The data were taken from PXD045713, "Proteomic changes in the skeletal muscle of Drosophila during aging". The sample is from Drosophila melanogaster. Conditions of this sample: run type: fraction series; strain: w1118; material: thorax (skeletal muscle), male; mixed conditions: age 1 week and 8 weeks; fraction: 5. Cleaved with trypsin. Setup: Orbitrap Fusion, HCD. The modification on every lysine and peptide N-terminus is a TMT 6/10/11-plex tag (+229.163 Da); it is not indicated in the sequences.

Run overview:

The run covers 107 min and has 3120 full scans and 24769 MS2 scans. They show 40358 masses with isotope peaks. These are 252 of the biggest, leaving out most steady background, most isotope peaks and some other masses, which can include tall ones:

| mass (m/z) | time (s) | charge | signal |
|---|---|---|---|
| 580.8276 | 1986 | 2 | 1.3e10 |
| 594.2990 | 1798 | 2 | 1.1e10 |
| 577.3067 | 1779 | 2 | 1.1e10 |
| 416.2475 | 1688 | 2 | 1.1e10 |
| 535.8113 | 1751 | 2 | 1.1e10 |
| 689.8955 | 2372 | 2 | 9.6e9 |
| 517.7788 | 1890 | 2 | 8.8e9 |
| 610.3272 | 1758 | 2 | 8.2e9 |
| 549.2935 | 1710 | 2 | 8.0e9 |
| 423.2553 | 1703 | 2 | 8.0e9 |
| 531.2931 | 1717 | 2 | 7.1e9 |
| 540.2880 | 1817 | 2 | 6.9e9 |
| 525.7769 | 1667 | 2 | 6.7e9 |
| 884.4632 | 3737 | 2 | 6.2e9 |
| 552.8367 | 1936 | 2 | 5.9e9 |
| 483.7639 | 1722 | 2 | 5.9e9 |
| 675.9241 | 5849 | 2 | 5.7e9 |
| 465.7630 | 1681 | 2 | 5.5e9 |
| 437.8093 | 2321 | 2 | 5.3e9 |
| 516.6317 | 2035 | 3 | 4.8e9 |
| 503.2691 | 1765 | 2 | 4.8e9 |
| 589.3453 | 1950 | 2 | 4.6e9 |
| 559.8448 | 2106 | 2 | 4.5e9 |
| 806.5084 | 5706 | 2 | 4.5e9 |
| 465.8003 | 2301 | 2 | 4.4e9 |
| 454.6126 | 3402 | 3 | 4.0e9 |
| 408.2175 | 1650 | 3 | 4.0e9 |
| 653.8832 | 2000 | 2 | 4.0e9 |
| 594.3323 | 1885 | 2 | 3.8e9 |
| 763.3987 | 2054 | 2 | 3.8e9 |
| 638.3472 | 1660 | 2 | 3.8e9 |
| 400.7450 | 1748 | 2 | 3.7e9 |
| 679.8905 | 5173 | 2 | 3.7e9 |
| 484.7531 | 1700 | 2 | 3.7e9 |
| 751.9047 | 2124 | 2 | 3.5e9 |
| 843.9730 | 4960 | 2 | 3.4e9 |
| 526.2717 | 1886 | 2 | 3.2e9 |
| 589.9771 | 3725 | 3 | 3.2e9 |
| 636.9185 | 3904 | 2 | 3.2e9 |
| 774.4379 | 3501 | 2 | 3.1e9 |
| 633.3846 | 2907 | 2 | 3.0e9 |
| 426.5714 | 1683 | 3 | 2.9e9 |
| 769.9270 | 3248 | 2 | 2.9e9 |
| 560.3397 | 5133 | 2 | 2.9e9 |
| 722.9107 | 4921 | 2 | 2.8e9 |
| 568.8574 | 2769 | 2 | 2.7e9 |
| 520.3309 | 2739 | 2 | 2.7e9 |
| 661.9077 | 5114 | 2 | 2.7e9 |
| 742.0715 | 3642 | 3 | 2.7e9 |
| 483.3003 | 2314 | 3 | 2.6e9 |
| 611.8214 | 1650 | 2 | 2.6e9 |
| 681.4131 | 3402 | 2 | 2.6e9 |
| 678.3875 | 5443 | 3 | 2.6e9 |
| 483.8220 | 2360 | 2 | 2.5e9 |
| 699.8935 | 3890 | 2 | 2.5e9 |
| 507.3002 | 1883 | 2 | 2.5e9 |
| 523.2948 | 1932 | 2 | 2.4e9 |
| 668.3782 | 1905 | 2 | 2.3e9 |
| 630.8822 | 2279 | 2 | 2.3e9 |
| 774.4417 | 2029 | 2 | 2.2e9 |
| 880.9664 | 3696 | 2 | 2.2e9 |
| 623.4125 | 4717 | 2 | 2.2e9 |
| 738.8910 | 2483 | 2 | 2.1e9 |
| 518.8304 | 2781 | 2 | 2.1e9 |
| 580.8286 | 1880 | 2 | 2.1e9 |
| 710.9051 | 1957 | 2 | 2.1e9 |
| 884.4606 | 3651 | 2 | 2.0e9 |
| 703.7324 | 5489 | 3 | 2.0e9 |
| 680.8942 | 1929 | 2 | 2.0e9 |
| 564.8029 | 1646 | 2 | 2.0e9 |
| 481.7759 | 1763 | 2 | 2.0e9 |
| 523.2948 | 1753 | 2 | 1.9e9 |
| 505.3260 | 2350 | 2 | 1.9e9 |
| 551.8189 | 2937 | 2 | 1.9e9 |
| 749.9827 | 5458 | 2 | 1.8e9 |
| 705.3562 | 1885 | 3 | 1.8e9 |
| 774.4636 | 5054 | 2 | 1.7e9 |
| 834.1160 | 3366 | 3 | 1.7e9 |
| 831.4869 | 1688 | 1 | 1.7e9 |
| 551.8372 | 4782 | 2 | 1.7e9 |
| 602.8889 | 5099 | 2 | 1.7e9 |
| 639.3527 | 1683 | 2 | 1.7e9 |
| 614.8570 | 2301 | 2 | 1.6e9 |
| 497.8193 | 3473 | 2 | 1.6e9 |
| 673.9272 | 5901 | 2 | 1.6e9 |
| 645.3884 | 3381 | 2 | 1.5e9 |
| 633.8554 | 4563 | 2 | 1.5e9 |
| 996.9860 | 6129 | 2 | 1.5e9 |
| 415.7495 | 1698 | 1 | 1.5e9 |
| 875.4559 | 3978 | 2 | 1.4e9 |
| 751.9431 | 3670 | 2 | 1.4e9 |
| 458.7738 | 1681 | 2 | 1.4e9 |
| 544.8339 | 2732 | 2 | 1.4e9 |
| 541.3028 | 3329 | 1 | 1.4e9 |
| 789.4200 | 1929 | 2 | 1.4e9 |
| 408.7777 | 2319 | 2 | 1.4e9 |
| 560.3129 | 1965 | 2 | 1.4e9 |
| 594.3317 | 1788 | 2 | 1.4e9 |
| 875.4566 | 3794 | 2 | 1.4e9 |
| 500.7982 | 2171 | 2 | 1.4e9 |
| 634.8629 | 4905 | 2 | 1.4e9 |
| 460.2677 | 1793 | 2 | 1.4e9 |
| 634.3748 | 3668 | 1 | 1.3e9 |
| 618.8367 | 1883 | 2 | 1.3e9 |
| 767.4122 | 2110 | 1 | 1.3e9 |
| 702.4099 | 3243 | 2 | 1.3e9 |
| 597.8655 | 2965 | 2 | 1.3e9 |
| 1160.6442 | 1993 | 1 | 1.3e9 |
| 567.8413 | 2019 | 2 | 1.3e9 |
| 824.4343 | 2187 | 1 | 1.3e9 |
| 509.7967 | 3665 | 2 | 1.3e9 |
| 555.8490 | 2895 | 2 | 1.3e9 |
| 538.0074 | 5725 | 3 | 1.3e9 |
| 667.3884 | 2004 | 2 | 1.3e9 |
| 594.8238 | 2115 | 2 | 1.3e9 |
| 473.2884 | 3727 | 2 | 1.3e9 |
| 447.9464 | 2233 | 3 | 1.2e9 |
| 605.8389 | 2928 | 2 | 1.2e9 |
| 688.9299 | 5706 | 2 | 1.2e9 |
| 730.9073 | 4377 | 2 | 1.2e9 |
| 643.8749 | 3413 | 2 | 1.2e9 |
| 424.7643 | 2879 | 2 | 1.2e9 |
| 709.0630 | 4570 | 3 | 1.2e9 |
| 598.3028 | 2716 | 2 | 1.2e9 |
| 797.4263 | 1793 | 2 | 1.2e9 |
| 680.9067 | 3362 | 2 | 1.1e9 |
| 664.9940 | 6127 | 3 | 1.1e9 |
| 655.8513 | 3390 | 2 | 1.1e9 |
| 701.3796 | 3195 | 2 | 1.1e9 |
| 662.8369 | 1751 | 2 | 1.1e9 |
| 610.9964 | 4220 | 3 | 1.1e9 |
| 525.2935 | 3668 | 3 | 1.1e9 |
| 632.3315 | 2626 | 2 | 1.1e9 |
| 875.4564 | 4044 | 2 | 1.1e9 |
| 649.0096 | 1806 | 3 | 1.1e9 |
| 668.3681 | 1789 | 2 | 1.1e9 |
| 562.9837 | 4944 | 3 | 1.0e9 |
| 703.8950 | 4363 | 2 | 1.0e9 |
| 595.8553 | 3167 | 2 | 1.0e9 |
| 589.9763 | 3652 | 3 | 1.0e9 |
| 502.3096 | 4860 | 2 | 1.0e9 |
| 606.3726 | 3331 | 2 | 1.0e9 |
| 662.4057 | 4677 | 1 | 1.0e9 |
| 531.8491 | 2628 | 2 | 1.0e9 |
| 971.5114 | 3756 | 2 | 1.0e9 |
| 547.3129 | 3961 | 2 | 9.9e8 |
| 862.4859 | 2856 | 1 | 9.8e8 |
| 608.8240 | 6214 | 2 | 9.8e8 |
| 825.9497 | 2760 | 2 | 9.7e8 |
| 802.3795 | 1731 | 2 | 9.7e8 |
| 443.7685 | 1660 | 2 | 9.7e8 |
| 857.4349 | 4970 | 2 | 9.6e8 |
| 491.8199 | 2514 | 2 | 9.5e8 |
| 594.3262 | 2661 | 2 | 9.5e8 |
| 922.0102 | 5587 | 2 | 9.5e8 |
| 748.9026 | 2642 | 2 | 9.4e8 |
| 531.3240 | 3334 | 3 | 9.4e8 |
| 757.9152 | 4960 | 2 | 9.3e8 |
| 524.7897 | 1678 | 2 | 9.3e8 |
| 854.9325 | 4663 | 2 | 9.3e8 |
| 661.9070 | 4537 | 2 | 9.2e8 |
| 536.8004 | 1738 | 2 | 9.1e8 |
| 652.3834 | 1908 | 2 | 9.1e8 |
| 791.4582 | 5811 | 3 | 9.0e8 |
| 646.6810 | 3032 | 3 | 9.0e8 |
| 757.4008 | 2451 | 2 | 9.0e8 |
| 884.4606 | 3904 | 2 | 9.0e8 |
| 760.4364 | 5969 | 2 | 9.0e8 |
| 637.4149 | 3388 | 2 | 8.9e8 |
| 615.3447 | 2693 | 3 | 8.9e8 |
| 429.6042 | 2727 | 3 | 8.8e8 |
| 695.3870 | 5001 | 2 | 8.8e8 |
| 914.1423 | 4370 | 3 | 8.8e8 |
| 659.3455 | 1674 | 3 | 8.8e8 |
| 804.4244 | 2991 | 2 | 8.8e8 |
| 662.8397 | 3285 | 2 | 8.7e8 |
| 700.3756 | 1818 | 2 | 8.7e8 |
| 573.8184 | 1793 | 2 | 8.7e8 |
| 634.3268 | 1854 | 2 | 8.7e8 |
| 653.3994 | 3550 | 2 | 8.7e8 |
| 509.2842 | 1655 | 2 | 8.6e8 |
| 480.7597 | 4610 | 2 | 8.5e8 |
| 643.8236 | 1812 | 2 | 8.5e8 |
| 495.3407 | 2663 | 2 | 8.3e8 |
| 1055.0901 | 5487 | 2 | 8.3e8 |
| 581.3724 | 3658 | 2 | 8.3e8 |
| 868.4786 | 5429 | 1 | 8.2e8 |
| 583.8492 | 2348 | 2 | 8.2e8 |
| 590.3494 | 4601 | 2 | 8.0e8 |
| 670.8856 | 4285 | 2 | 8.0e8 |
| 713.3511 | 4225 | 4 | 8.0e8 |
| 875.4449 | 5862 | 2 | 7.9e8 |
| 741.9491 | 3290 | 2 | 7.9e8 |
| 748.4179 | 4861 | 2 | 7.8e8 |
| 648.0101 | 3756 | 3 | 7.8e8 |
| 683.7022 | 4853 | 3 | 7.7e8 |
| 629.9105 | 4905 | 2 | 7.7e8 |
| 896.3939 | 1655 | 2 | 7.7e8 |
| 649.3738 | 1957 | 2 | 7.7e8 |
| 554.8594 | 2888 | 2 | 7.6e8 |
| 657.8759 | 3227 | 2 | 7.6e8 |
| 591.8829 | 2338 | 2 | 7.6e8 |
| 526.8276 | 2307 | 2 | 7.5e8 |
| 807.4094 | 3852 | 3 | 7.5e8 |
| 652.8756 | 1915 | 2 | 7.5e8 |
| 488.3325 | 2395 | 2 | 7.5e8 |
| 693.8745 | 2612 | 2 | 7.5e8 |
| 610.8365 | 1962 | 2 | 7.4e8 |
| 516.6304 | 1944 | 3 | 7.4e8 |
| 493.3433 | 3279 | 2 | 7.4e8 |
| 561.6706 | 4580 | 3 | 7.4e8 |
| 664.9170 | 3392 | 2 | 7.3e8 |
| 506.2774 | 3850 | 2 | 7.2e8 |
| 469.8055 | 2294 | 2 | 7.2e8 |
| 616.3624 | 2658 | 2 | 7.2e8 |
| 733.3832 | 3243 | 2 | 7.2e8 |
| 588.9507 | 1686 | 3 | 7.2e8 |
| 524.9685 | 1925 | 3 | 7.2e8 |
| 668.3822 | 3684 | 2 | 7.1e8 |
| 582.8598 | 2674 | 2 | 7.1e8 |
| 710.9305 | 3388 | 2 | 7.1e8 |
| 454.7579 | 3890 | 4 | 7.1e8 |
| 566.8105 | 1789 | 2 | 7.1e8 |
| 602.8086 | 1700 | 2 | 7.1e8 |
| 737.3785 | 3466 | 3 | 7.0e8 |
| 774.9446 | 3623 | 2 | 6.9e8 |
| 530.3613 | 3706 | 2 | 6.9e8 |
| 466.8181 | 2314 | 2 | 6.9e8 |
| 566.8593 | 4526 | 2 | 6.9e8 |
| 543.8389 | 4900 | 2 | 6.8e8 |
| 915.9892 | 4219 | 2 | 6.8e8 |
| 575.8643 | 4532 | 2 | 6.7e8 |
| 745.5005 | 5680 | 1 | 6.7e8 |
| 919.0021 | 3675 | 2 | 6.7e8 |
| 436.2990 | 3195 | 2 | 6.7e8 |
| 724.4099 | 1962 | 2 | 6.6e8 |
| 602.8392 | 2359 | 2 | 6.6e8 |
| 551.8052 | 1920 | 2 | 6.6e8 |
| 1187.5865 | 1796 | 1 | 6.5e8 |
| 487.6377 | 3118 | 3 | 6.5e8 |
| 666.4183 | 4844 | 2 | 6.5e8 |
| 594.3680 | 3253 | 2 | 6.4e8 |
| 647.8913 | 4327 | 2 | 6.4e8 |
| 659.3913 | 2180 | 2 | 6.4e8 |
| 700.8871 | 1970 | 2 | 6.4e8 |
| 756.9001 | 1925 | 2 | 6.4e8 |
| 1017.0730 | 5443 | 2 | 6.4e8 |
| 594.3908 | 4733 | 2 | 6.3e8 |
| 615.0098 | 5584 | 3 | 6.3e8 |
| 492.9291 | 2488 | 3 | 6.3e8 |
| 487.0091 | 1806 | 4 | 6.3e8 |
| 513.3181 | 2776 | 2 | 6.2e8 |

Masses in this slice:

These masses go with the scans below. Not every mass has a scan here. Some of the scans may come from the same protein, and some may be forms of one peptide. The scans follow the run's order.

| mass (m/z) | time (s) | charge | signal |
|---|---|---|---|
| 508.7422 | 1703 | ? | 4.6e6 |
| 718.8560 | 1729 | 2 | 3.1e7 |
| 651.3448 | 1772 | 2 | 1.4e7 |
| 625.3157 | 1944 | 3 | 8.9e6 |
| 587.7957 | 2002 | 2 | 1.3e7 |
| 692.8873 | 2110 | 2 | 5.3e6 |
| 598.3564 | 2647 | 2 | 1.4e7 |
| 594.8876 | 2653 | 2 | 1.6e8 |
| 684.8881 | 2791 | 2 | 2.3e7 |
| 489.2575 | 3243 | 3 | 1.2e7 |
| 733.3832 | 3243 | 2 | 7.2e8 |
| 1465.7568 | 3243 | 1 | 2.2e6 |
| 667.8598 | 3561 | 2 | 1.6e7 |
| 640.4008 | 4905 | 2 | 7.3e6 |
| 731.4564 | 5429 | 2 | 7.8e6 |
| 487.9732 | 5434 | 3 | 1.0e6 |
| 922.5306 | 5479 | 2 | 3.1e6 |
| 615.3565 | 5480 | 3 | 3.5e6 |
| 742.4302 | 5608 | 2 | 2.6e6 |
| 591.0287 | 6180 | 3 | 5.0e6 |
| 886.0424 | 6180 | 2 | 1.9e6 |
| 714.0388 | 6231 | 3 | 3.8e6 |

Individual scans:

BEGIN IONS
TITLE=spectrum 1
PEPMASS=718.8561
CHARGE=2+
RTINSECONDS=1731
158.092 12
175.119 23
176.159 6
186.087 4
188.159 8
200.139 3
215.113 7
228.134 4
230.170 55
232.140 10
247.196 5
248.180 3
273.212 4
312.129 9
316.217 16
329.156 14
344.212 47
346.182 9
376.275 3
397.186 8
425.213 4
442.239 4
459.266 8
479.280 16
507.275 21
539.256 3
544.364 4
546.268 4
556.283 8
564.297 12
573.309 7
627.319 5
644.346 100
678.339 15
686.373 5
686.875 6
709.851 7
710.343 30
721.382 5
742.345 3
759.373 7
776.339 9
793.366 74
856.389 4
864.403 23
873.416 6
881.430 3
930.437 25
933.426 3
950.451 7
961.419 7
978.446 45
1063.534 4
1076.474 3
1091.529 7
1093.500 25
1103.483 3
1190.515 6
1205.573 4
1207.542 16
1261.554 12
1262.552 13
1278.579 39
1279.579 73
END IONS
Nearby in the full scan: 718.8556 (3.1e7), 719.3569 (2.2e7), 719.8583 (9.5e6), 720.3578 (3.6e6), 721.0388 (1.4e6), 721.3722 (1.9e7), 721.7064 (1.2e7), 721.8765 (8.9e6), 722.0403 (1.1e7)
Peptide call: NYGNDANLNGR
Estimated confidence: almost certain, 99%
Explained peaks:
158.09	y1-NH3
175.12	y1
186.09	internal AN
200.14	internal NL-CO
215.11	y2-NH3
228.13	internal NL
230.17	whole tag
232.14	y2
316.22	a1
329.16	y3-NH3
344.21	b1
346.18	y3
442.24	y4-NH3
459.27	y4
479.28	a2
507.28	b2
556.28	y5-NH3
564.30	b3
573.31	y5
627.32	y6-NH3
644.35	y6
678.34	b4
709.85	parent-H2O 2+
710.34	parent-NH3 2+
742.35	y7-NH3
759.37	y7
776.34	b5-NH3
793.37	b5
856.39	y8-NH3
864.40	b6
873.42	y8
930.44	y9
950.45	a7
961.42	b7-NH3
978.45	b7
1063.53	a8
1076.47	y10-NH3
1091.53	b8
1093.50	y10
1205.57	b9

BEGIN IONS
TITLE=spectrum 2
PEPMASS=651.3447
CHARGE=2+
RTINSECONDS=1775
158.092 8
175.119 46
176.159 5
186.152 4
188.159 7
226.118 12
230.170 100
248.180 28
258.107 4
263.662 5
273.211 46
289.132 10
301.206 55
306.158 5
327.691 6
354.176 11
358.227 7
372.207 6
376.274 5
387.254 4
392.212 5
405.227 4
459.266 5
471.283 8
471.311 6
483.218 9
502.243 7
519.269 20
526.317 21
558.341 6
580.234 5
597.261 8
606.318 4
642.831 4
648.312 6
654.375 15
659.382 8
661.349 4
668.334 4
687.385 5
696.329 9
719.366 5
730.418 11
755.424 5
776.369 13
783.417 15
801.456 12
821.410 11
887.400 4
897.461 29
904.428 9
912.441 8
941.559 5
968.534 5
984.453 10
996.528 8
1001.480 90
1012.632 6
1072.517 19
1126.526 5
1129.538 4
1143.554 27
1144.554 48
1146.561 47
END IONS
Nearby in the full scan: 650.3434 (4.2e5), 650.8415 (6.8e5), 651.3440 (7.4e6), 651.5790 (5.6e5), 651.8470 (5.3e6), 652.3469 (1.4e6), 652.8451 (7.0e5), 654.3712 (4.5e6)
Peptide call: APQQENVMR
Estimated confidence: almost certain, 99%
Explained peaks:
158.09	y1-NH3
175.12	y1
226.12	internal PQ
230.17	whole tag
258.11	internal QE
273.21	a1
289.13	y2-NH3
301.21	b1
306.16	y2
354.18	internal PQQ
405.23	y3
483.22	internal PQQE
502.24	y4-NH3
519.27	y4
526.32	b3
597.26	internal PQQEN
642.83	parent-NH3 2+
648.31	y5
654.38	b4
696.33	internal PQQENV
755.42	a5
776.37	y6
783.42	b5
887.40	y7-NH3
897.46	b6
904.43	y7
968.53	a7
984.45	y8-NH3
996.53	b7
1001.48	y8

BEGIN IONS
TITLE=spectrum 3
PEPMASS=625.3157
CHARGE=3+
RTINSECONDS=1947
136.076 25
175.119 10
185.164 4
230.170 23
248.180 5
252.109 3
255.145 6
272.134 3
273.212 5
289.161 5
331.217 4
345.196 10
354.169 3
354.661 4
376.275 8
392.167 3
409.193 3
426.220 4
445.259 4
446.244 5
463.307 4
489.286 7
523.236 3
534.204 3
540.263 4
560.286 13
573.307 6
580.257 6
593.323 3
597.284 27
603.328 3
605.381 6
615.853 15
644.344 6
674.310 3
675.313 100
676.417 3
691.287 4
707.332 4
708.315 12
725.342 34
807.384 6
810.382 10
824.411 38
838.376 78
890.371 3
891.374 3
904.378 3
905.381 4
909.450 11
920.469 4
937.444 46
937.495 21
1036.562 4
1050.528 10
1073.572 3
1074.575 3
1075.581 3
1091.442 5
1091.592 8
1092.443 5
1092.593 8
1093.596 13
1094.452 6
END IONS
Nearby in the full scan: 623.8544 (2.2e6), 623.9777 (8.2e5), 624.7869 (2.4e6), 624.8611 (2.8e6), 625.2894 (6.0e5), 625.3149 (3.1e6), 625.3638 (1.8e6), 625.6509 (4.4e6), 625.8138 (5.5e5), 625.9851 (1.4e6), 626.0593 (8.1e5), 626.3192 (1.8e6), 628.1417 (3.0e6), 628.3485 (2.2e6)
Peptide call: TNDDYVIVQGNHNR
Estimated confidence: almost certain, 99%
Explained peaks:
136.08	immonium Y
175.12	y1
230.17	whole tag
252.11	internal NH
272.13	y2-NH3
289.16	y2
331.22	b1
354.66	y6-NH3 2+
409.19	y3-NH3
426.22	y3
445.26	b2
523.24	y4-NH3
540.26	y4
560.29	b3
580.26	y5-NH3
597.28	y5
675.31	b4
708.32	y6-NH3
725.34	y6
807.38	y7-NH3
810.38	a5
824.41	y7
838.38	b5
909.45	a6
920.47	y8-NH3
937.44	b6
937.50	y8
1036.56	y9
1050.53	b7

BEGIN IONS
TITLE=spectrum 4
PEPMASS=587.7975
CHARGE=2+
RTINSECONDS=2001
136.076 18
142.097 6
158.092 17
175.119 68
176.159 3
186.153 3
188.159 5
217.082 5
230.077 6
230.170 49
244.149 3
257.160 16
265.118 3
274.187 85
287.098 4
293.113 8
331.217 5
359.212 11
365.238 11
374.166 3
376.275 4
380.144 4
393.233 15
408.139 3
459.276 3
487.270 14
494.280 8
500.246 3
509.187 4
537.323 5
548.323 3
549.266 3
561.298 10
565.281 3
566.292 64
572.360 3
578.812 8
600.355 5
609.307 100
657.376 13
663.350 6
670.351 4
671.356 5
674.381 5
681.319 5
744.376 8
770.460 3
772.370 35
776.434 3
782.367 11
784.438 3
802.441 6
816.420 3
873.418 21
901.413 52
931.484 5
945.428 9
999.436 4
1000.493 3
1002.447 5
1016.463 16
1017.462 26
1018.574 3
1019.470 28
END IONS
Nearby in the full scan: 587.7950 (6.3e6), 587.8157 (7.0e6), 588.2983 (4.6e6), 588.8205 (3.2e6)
Peptide call: YTDYEVR
Estimated confidence: almost certain, 99%
Explained peaks:
136.08	immonium Y
158.09	y1-NH3
175.12	y1
217.08	internal TD
230.17	whole tag
257.16	y2-NH3
265.12	internal YE-CO
274.19	y2
293.11	internal YE
365.24	a1
380.14	internal TDY
393.23	b1
408.14	internal DYE
494.28	b2
509.19	internal TDYE
549.27	y4-NH3
566.29	y4
609.31	b3
681.32	y5
744.38	a4
772.37	b4
782.37	y6
873.42	a5
901.41	b5

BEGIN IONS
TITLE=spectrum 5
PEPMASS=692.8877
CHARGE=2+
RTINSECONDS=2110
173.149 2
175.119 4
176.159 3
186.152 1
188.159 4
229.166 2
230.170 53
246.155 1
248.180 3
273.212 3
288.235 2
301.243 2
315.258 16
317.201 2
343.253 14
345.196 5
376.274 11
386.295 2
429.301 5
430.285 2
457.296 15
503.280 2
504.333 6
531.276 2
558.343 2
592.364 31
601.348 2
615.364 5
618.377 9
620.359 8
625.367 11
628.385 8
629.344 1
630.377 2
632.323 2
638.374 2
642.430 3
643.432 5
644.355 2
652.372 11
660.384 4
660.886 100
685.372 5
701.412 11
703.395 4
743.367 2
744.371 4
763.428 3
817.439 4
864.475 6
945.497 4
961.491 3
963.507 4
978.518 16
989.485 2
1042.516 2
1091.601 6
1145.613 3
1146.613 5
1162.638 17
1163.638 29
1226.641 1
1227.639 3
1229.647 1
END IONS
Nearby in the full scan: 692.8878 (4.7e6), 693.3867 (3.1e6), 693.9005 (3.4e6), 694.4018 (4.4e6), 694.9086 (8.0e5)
Peptide call: INYM[+15.9949]NQK
Estimated confidence: almost certain, 99%
Explained peaks:
230.17	whole tag
315.26	a1
343.25	b1
376.27	y1
429.30	a2
457.30	b2
504.33	y2
592.36	a3
601.35	y3-NH3
618.38	y3
620.36	b3
660.89	parent-CH4SO 2+
701.41	y4-CH4SO
703.40	b4-CH4SO
817.44	b5-CH4SO
864.48	y5-CH4SO
945.50	b6-CH4SO
978.52	y6-CH4SO
1042.52	y6

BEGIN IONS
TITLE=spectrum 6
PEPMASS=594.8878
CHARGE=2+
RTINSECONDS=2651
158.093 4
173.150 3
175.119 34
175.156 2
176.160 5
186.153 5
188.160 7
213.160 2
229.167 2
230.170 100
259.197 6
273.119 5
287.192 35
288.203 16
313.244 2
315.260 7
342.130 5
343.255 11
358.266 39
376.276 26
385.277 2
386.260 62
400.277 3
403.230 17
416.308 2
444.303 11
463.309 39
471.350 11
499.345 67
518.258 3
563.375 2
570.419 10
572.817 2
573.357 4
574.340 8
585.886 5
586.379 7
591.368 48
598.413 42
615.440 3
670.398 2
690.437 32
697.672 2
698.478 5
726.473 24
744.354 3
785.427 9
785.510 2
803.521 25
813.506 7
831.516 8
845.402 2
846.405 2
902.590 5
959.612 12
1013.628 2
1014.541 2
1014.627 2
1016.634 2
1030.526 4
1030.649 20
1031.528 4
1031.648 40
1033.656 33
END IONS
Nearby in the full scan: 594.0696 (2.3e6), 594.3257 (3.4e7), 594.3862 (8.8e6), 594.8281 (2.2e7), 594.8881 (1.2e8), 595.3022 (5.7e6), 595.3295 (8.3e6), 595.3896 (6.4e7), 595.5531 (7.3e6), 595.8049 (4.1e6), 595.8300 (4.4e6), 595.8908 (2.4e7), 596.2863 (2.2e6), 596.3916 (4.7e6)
Peptide call: GVLVQSK
Estimated confidence: almost certain, 99%
Explained peaks:
213.16	internal VL
230.17	whole tag
259.20	a1
287.19	b1
358.27	a2
376.28	y1
386.26	b2
463.31	y2
471.35	a3
499.35	b3
570.42	a4
573.36	y3-H2O
574.34	y3-NH3
585.89	parent-H2O 2+
586.38	parent-NH3 2+
591.37	y3
598.41	b4
690.44	y4
698.48	a5
726.47	b5
785.51	y5-H2O
803.52	y5
813.51	b6
902.59	y6
Apparently also in the isolation window: LTPEDIDR (2+), giving y1 175.12, y3 403.23, b2 444.30, y4 518.26, b4 670.40, y6 744.35, b5 785.43, y7 845.40

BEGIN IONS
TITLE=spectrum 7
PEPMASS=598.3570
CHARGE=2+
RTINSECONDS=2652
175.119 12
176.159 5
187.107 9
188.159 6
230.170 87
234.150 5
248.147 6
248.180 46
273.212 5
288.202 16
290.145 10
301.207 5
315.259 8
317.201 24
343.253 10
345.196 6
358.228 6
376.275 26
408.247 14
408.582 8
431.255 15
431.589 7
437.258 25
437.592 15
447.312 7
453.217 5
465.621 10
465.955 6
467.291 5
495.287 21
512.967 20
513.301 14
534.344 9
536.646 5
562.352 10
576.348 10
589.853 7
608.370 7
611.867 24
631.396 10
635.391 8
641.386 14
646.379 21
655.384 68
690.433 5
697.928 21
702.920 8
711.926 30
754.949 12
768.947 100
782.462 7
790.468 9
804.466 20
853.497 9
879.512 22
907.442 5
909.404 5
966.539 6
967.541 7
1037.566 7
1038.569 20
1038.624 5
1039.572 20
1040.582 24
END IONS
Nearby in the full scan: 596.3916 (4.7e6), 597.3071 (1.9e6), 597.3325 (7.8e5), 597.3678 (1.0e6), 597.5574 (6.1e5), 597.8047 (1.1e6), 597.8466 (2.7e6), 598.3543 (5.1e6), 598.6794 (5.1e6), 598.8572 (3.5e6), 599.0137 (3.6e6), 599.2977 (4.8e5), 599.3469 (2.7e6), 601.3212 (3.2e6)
Peptide call: SPFTSAK
Estimated confidence: highly likely, 90%
Explained peaks:
230.17	whole tag
317.20	b1
376.28	y1
431.26	y6-H2O 2+
447.31	y2
534.34	y3
635.39	y4
782.46	y5
879.51	y6

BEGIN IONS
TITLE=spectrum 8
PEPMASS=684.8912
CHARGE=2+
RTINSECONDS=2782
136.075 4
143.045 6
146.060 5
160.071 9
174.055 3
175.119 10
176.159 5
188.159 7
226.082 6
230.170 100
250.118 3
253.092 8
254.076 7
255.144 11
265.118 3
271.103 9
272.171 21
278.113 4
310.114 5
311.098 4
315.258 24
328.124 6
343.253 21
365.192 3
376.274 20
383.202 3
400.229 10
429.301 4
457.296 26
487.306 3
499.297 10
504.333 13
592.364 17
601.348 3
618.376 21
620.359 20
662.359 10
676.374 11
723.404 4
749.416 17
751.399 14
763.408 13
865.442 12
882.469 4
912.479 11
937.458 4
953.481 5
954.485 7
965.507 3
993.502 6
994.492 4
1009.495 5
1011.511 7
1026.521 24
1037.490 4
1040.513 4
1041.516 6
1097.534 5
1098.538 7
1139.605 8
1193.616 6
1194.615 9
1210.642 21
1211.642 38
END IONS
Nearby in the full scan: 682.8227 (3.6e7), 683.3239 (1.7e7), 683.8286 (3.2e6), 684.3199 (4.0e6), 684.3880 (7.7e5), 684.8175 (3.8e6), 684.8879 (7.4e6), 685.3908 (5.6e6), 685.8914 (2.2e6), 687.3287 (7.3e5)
Against scan 5, the neutral mass is about 15.99 Da lighter. Shared peaks include scan 5's b1, b2, b3, y1, y2 and y3. Shifted by that mass: scan 5's y6 to 1026.52.
Peptide call: INYMNQK
Estimated confidence: almost certain, 99%
Explained peaks:
136.08	immonium Y
230.17	whole tag
315.26	a1
343.25	b1
376.27	y1
429.30	a2
457.30	b2
487.31	y2-NH3
504.33	y2
592.36	a3
601.35	y3-NH3
618.38	y3
620.36	b3
676.37	parent-NH3 2+
723.40	a4
749.42	y4
751.40	b4
865.44	b5
912.48	y5
965.51	a6
993.50	b6
1009.50	y6-NH3
1026.52	y6

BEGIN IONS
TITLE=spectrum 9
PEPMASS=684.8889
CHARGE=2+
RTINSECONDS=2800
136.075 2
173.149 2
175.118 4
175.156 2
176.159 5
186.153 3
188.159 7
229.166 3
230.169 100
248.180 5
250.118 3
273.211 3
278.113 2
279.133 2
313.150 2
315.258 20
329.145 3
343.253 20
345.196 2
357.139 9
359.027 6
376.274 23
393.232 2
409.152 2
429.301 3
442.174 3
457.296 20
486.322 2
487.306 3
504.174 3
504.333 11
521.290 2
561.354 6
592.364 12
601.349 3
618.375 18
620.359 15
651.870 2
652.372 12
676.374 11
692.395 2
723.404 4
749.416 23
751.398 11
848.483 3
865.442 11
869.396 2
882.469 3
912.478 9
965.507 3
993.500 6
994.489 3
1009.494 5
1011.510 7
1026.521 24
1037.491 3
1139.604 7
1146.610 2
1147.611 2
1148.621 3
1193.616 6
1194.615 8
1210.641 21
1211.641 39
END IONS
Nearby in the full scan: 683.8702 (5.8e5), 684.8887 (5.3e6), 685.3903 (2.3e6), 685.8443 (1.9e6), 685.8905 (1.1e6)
Same precursor as scan 8 and at about the same time. Shared peaks include that scan's b5, b6, y1, y2, y3, y4, y5 and y6.
Peptide call: INYMNQK
Estimated confidence: almost certain, 99%
Explained peaks:
136.08	immonium Y
230.17	whole tag
250.12	internal NY-CO
278.11	internal NY
315.26	a1
343.25	b1
376.27	y1
409.15	internal NYM
429.30	a2
457.30	b2
486.32	y2-H2O
487.31	y2-NH3
504.33	y2
592.36	a3
601.35	y3-NH3
618.38	y3
620.36	b3
676.37	parent-NH3 2+
723.40	a4
749.42	y4
751.40	b4
865.44	b5
912.48	y5
965.51	a6
993.50	b6
1009.49	y6-NH3
1026.52	y6

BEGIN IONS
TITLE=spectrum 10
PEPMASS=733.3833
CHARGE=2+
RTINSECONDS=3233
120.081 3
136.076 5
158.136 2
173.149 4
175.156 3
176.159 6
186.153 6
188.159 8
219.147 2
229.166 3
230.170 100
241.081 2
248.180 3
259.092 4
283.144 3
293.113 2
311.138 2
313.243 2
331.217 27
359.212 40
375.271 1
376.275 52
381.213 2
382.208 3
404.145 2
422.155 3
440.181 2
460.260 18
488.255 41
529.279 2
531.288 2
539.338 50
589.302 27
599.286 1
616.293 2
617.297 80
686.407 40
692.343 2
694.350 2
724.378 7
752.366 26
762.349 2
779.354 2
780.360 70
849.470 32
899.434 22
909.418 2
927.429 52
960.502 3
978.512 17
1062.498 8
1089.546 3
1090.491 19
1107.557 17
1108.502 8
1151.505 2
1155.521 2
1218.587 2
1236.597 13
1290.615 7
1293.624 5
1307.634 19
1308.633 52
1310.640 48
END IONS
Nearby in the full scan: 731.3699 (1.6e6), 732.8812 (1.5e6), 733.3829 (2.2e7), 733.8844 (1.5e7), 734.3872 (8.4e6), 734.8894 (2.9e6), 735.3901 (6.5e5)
Peptide call: EEEYFYK
Estimated confidence: almost certain, 99%
Explained peaks:
120.08	immonium F
136.08	immonium Y
230.17	whole tag
241.08	internal EE-H2O
259.09	internal EE
283.14	internal YF-CO
293.11	internal EY
311.14	internal YF
331.22	a1
359.21	b1
376.28	y1
404.15	internal EEY-H2O
422.16	internal EEY
440.18	internal EYF
460.26	a2
488.26	b2
539.34	y2
589.30	a3
599.29	b3-H2O
617.30	b3
686.41	y3
724.38	parent-H2O 2+
752.37	a4
762.35	b4-H2O
780.36	b4
849.47	y4
899.43	a5
909.42	b5-H2O
927.43	b5
960.50	y5-H2O
978.51	y5
1062.50	a6
1089.55	y6-H2O
1090.49	b6
1107.56	y6

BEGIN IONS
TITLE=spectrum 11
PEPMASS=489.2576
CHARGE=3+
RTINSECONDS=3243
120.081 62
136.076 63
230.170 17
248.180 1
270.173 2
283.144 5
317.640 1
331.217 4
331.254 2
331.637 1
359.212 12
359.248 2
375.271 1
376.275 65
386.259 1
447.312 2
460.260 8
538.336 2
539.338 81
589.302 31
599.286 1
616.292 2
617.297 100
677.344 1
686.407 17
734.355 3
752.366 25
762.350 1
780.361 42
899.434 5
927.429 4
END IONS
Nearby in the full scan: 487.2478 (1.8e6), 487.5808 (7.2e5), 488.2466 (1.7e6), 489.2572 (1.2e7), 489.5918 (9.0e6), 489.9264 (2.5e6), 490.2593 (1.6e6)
The same neutral mass as scan 10, at another charge and at about the same time. The peaks in common include scan 10's b1, b3, b4, b5, y1, y2 and y3.
Peptide call: EEEYFYK
Estimated confidence: highly likely, 95%
Explained peaks:
120.08	immonium F
136.08	immonium Y
230.17	whole tag
270.17	y2 2+
331.22	a1
359.21	b1
359.25	y1-NH3
376.28	y1
460.26	a2
539.34	y2
589.30	a3
599.29	b3-H2O
617.30	b3
686.41	y3
752.37	a4
762.35	b4-H2O
780.36	b4
899.43	a5
927.43	b5

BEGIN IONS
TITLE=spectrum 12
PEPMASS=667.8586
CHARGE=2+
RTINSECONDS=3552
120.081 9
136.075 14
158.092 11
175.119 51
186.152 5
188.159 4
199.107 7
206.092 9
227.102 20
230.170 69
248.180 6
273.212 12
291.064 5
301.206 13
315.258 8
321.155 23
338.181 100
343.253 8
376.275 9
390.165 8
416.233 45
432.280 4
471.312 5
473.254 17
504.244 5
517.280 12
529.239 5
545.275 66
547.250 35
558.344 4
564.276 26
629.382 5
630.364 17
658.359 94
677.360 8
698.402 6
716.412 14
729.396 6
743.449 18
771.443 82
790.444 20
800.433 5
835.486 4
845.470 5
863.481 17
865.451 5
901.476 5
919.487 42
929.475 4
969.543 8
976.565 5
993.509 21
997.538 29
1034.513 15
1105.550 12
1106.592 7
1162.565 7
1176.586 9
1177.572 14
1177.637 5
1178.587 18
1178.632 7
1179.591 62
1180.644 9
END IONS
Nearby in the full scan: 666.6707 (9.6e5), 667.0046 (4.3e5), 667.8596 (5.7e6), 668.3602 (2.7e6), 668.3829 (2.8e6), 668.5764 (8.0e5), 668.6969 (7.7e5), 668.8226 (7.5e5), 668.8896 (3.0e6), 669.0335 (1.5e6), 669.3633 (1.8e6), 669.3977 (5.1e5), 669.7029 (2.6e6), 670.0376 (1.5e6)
Peptide call: ADELLPEYR
Estimated confidence: almost certain, 99%
Explained peaks:
136.08	immonium Y
158.09	y1-NH3
175.12	y1
199.11	internal PE-CO
227.10	internal PE
230.17	whole tag
273.21	a1
301.21	b1
321.16	y2-NH3
338.18	y2
390.17	internal PEY
416.23	b2
517.28	a3
545.28	b3
547.25	y4-NH3
564.28	y4
630.36	a4
658.36	b4
677.36	y5
743.45	a5
771.44	b5
790.44	y6
901.48	y7-H2O
919.49	y7
969.54	a7
997.54	b7
1034.51	y8

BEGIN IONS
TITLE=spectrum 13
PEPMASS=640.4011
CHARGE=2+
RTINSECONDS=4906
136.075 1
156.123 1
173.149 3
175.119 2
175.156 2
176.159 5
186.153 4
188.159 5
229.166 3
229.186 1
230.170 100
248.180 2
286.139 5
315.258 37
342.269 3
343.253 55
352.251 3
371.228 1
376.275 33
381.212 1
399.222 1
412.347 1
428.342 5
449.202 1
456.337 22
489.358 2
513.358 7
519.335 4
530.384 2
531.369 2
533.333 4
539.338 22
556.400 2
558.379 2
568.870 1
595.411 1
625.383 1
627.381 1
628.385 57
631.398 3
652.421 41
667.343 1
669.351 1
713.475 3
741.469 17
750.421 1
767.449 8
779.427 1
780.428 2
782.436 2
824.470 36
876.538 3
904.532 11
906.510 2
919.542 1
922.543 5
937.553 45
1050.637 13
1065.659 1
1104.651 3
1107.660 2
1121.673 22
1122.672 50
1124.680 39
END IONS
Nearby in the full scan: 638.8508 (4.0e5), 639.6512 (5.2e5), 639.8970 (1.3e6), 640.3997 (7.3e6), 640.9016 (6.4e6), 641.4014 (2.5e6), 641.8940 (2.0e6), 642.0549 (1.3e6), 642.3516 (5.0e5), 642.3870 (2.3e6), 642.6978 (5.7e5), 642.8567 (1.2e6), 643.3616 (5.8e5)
Peptide call: IIGDLYK
Estimated confidence: almost certain, 99%
Explained peaks:
136.08	immonium Y
230.17	whole tag
286.14	internal IGD
315.26	a1
343.25	b1
376.28	y1
399.22	internal IGDL
428.34	a2
449.20	internal GDLY
456.34	b2
513.36	b3
539.34	y2
628.39	b4
631.40	parent-H2O 2+
652.42	y3
713.48	a5
741.47	b5
750.42	y4-NH3
767.45	y4
824.47	y5
876.54	a6
904.53	b6
919.54	y6-H2O
937.55	y6

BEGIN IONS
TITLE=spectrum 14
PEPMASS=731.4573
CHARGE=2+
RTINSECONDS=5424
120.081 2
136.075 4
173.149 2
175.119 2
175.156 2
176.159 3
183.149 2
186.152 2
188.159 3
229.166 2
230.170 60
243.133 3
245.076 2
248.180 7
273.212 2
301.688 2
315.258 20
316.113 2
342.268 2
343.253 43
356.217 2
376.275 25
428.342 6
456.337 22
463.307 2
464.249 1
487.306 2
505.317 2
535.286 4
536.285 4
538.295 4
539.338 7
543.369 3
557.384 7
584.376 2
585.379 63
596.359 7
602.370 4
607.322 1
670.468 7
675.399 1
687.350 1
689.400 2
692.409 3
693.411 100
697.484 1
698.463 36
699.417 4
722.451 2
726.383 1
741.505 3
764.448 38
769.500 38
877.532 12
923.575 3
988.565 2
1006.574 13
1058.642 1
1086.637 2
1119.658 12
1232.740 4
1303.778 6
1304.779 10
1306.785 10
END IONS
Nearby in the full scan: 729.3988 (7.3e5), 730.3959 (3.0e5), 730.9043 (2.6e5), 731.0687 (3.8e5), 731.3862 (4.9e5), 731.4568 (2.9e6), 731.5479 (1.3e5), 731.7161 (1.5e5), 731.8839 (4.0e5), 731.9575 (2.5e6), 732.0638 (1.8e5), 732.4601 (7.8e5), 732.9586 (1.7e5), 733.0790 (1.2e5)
Peptide call: LIEIAPGYK
Estimated confidence: almost certain, 99%
Explained peaks:
136.08	immonium Y
230.17	whole tag
243.13	internal IE
315.26	a1
343.25	b1
356.22	internal IEI
376.28	y1
428.34	a2
456.34	b2
539.34	y2
557.38	a3
585.38	b3
596.36	y3
670.47	a4
675.40	y4-H2O
693.41	y4
698.46	b4
722.45	parent-H2O 2+
741.51	a5
764.45	y5
769.50	b5
877.53	y6
923.58	b7
988.57	y7-H2O
1006.57	y7
1058.64	a8
1086.64	b8
1119.66	y8

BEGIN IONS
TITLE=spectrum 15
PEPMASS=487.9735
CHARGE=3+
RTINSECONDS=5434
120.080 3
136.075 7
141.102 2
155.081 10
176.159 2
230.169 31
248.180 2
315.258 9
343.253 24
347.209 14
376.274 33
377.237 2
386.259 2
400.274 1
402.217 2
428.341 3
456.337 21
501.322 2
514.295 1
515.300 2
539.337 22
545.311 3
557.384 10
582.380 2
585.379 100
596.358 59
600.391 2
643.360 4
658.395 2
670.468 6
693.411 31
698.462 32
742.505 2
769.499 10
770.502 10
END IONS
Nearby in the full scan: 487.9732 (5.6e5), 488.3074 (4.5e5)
The same neutral mass as scan 14, in a different charge state and at about the same time. Shared peaks include scan 14's b2, b3, b4, b5, y1, y2, y3 and y4.
Peptide call: LIEIAPGYK
Estimated confidence: almost certain, 99%
Explained peaks:
136.08	immonium Y
155.08	internal PG
230.17	whole tag
315.26	a1
343.25	b1
347.21	y4 2+
376.27	y1
428.34	a2
456.34	b2
539.34	y2
557.38	a3
585.38	b3
596.36	y3
670.47	a4
693.41	y4
698.46	b4
769.50	b5

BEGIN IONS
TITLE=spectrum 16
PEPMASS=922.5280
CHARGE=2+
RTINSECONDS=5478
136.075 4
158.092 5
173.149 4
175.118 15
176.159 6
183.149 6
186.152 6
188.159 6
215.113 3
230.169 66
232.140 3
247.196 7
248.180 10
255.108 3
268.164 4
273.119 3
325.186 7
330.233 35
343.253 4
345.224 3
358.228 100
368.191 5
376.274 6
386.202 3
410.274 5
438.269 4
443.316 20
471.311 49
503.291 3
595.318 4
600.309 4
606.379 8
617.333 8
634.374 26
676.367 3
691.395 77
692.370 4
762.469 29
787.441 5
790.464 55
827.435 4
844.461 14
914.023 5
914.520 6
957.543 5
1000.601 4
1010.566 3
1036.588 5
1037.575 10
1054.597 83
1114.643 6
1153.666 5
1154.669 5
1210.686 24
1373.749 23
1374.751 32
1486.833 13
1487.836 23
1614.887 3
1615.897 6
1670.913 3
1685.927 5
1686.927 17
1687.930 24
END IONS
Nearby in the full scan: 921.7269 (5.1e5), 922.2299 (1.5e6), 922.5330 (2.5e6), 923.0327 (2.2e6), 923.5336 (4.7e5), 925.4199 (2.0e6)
Peptide call: QIYGVPIGGIGGGTIGR
Estimated confidence: almost certain, 99%
Explained peaks:
136.08	immonium Y
158.09	y1-NH3
175.12	y1
215.11	y2-NH3
230.17	whole tag
232.14	y2
268.16	internal PIG
273.12	internal GGGT
325.19	internal PIGG
330.23	a1
345.22	y3
358.23	b1
438.27	internal PIGGI
443.32	a2
471.31	b2
503.29	y5
600.31	y7-NH3
606.38	a3
617.33	y7
634.37	b3
691.40	b4
762.47	a5
787.44	y9
790.46	b5
827.44	y10-NH3
844.46	y10
914.02	parent-NH3 2+
914.52	parent-NH3 2+ iso1
957.54	y11
1000.60	b7
1036.59	y12-H2O
1037.58	y12-NH3
1054.60	y12
1114.64	b9
1153.67	y13
1154.67	y13 iso1
1210.69	y14
1373.75	y15
1374.75	y15 iso1
1486.83	y16
1487.84	y16 iso1

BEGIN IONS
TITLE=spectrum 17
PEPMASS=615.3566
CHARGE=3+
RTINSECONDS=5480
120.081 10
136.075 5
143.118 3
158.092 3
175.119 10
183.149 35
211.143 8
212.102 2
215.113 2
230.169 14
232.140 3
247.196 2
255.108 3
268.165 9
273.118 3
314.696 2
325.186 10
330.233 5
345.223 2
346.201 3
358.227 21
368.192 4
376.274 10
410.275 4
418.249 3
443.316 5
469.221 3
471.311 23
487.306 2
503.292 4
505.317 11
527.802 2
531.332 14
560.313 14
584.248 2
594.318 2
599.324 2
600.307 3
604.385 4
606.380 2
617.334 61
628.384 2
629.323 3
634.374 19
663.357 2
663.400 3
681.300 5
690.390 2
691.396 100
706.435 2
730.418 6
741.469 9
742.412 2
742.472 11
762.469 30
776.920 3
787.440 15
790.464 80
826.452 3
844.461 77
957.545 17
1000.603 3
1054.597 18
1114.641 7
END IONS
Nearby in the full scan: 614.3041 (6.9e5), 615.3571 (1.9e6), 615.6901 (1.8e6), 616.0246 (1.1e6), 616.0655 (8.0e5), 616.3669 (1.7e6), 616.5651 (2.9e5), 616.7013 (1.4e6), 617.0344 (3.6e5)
Same neutral mass as scan 16, in a different charge state and at about the same time. Recurring here: scan 16's y2, y3, y5, y7, y9, y10, y11 and y12.
Peptide call: QIYGVPIGGIGGGTIGR
Estimated confidence: almost certain, 99%
Explained peaks:
136.08	immonium Y
158.09	y1-NH3
175.12	y1
183.15	internal PI-CO
211.14	internal PI
215.11	y2-NH3
230.17	whole tag
232.14	y2
268.17	internal PIG
273.12	internal GGGT
325.19	internal PIGG
330.23	a1
345.22	y3
358.23	b1
443.32	a2
471.31	b2
503.29	y5
527.80	y12 2+
560.31	y6
599.32	y7-H2O
600.31	y7-NH3
606.38	a3
617.33	y7
634.37	b3
663.40	a4
691.40	b4
730.42	y8
762.47	a5
787.44	y9
790.46	b5
826.45	y10-H2O
844.46	y10
957.55	y11
1000.60	b7
1054.60	y12
1114.64	b9

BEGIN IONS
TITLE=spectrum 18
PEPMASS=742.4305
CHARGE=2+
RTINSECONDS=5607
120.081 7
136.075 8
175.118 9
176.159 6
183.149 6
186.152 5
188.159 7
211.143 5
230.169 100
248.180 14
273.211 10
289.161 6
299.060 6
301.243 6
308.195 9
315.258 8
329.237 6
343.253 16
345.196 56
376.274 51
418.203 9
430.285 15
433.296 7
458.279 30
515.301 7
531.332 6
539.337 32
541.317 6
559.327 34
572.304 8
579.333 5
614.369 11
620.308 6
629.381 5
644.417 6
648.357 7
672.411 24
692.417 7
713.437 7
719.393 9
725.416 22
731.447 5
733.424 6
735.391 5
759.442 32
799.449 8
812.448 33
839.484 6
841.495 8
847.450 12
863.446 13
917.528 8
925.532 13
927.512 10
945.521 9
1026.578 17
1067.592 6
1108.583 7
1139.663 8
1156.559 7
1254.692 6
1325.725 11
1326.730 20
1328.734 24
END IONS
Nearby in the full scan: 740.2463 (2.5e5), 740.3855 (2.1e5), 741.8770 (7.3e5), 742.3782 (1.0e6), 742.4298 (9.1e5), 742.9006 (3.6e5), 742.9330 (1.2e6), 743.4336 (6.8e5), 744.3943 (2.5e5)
Peptide call: DITLSWYK
Estimated confidence: almost certain, 99%
Explained peaks:
136.08	immonium Y
230.17	whole tag
345.20	b1
376.27	y1
430.29	a2
458.28	b2
531.33	a3
539.34	y2
541.32	b3-H2O
559.33	b3
644.42	a4
672.41	b4
725.42	y3
731.45	a5
733.42	parent-H2O 2+
759.44	b5
812.45	y4
917.53	a6
925.53	y5
927.51	b6-H2O
945.52	b6
1026.58	y6
1108.58	b7
1139.66	y7

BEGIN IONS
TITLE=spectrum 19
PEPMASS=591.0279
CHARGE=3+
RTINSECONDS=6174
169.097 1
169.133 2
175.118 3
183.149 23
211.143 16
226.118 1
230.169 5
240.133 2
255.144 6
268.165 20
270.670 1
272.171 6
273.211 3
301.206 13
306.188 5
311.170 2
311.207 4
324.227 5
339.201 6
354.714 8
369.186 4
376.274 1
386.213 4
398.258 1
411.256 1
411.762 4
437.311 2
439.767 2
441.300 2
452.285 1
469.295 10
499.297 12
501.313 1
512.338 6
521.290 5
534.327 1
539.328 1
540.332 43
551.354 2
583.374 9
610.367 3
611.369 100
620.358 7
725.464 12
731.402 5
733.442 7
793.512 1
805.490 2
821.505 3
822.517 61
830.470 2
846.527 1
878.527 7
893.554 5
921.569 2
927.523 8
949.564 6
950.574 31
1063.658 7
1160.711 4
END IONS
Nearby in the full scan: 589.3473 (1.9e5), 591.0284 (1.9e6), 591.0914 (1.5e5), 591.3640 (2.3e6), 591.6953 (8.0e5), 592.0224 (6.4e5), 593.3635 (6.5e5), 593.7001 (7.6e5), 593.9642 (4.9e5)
Peptide call: APAAAPLGAPLILNPR
Estimated confidence: almost certain, 99%
Explained peaks:
169.10	internal PA
175.12	y1
183.15	internal PL-CO
211.14	internal PL
226.12	internal GAP
230.17	whole tag
240.13	internal PAA
255.14	y2-NH3
268.17	internal PLG
272.17	y2
273.21	a1
301.21	b1
311.17	internal PAAA
324.23	internal PLI
339.20	internal APLG
369.19	y3-NH3
386.21	y3
398.26	b2
411.76	y7 2+
437.31	internal PLIL
441.30	a3
469.30	b3
499.30	y4
512.34	a4
540.33	b4
551.35	internal PLILN
583.37	a5
611.37	b5
725.46	y6
793.51	a7
805.49	y7-NH3
821.51	b7
822.52	y7
878.53	b8
893.55	y8
921.57	a9
949.56	b9
950.57	y9
1063.66	y10
1160.71	y11

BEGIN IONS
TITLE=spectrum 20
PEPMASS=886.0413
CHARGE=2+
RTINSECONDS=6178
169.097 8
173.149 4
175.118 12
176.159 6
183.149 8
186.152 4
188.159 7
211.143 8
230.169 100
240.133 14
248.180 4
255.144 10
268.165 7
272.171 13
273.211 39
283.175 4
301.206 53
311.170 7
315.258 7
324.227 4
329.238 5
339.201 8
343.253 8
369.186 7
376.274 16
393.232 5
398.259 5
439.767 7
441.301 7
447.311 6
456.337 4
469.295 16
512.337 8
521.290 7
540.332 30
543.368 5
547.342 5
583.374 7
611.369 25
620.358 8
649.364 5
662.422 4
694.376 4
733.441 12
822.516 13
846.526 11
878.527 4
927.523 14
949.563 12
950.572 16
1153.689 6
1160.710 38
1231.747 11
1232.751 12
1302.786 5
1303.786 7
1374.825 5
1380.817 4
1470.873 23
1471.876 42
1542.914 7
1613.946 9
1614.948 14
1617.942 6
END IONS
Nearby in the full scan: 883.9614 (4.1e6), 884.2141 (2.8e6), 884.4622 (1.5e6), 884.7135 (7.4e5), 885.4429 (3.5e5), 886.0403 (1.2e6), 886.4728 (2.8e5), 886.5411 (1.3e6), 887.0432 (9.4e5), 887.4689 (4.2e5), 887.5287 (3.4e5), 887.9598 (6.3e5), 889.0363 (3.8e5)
The same neutral mass as scan 19, in a different charge state and at about the same time. Shared peaks include that scan's b5, b8, b9, y1, y2, y7, y9 and y11.
Peptide call: APAAAPLGAPLILNPR
Estimated confidence: almost certain, 99%
Explained peaks:
169.10	internal PA
175.12	y1
183.15	internal PL-CO
211.14	internal PL
230.17	whole tag
240.13	internal PAA
255.14	y2-NH3
268.17	internal PLG
272.17	y2
273.21	a1
301.21	b1
311.17	internal PAAA
324.23	internal PLI
339.20	internal APLG
369.19	y3-NH3
398.26	b2
441.30	a3
469.30	b3
512.34	a4
540.33	b4
583.37	a5
611.37	b5
822.52	y7
878.53	b8
949.56	b9
950.57	y9
1160.71	y11
1231.75	y12
1232.75	y12 iso1
1302.79	y13
1303.79	y13 iso1
1470.87	y15
Apparently also in the isolation window: YQVLIPVTEVQVR (2+), giving b2 521.29, b3 620.36, b4 733.44, b5 846.53, y8 927.52, y10 1153.69, y12 1380.82

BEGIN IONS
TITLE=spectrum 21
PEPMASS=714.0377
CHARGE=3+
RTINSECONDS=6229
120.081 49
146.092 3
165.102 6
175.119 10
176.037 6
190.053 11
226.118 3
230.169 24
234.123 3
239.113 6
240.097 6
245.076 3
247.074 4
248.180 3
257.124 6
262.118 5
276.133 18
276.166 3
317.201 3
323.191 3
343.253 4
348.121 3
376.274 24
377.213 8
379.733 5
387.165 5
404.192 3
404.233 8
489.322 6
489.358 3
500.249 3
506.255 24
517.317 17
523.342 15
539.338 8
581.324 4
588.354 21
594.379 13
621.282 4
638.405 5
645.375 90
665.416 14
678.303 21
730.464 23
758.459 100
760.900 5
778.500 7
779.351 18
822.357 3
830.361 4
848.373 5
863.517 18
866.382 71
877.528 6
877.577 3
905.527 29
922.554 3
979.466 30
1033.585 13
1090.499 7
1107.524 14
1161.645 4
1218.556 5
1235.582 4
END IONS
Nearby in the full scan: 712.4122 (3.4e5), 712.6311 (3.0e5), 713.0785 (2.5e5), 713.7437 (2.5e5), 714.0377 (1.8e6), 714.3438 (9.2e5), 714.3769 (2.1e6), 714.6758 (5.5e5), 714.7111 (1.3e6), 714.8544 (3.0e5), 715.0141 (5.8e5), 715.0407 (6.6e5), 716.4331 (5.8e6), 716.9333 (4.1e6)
Peptide call: SSIAGLFQQISTGDETTR
Estimated confidence: almost certain, 99%
Explained peaks:
120.08	immonium F
175.12	y1
230.17	whole tag
245.08	internal DE
257.12	internal QQ
276.13	internal FQ
276.17	y2
317.20	b1
377.21	y3
404.19	internal FQQ
404.23	b2
489.32	a3
506.26	y4
517.32	b3
588.35	b4
621.28	y5
645.38	b5
678.30	y6
730.46	a6
758.46	b6
779.35	y7
848.37	y8-H2O
866.38	y8
877.53	a7
905.53	b7
979.47	y9
1033.59	b8
1090.50	y10-NH3
1107.52	y10
1161.65	b9
1218.56	y11-NH3
1235.58	y11

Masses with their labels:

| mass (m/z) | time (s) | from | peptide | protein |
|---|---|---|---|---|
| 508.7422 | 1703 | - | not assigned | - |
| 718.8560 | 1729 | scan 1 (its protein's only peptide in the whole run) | NYGNDANLNGR | Ance-3 (rests on one peptide) |
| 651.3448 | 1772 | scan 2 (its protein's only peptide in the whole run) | APQQENVMR | Srrm234 (rests on one peptide) |
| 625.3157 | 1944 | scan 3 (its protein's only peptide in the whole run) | TNDDYVIVQGNHNR | IP01061p (Q9VSX2) (rests on one peptide) |
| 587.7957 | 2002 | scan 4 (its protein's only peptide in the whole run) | YTDYEVR | Snx3 (rests on one peptide) |
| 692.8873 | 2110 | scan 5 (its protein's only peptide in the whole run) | INYM[+15.9949]NQK | Spn55B (rests on one peptide) |
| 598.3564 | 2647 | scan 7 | SPFTSAK | Sec71 |
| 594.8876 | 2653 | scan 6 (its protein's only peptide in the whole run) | GVLVQSK | Dap160 (rests on one peptide) |
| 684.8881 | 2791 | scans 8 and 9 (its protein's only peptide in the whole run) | INYMNQK | Spn55B (rests on one peptide) |
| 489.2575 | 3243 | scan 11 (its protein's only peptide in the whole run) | EEEYFYK | ATP synthase F1 subunit epsilon (Q8SYU1) (rests on one peptide) |
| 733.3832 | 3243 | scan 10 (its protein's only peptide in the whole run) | EEEYFYK | ATP synthase F1 subunit epsilon (Q8SYU1) (rests on one peptide) |
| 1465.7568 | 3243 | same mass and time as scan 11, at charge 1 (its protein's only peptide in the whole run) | EEEYFYK | ATP synthase F1 subunit epsilon (Q8SYU1) (rests on one peptide) |
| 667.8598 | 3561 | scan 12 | ADELLPEYR | bonsai |
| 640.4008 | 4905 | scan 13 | IIGDLYK | Sec71 |
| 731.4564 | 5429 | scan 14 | LIEIAPGYK | modSP |
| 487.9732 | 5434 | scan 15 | LIEIAPGYK | modSP |
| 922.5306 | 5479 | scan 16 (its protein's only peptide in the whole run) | QIYGVPIGGIGGGTIGR | CG33090 (rests on one peptide) |
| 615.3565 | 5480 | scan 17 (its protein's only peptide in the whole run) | QIYGVPIGGIGGGTIGR | CG33090 (rests on one peptide) |
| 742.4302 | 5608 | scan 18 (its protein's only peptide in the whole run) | DITLSWYK | GM06937p (C6SUX6) (rests on one peptide) |
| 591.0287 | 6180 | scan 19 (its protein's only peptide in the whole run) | APAAAPLGAPLILNPR | how (rests on one peptide) |
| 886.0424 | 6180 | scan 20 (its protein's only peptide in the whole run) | APAAAPLGAPLILNPR | how (rests on one peptide) |
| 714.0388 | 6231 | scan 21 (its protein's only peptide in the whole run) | SSIAGLFQQISTGDETTR | cass (rests on one peptide) |

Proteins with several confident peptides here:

- Scans 7 and 13: 2 peptides of LD29171p (Sec71, Q9VJW1). These scans cover residues 820-826 and 1164-1170 of its 1653 residues.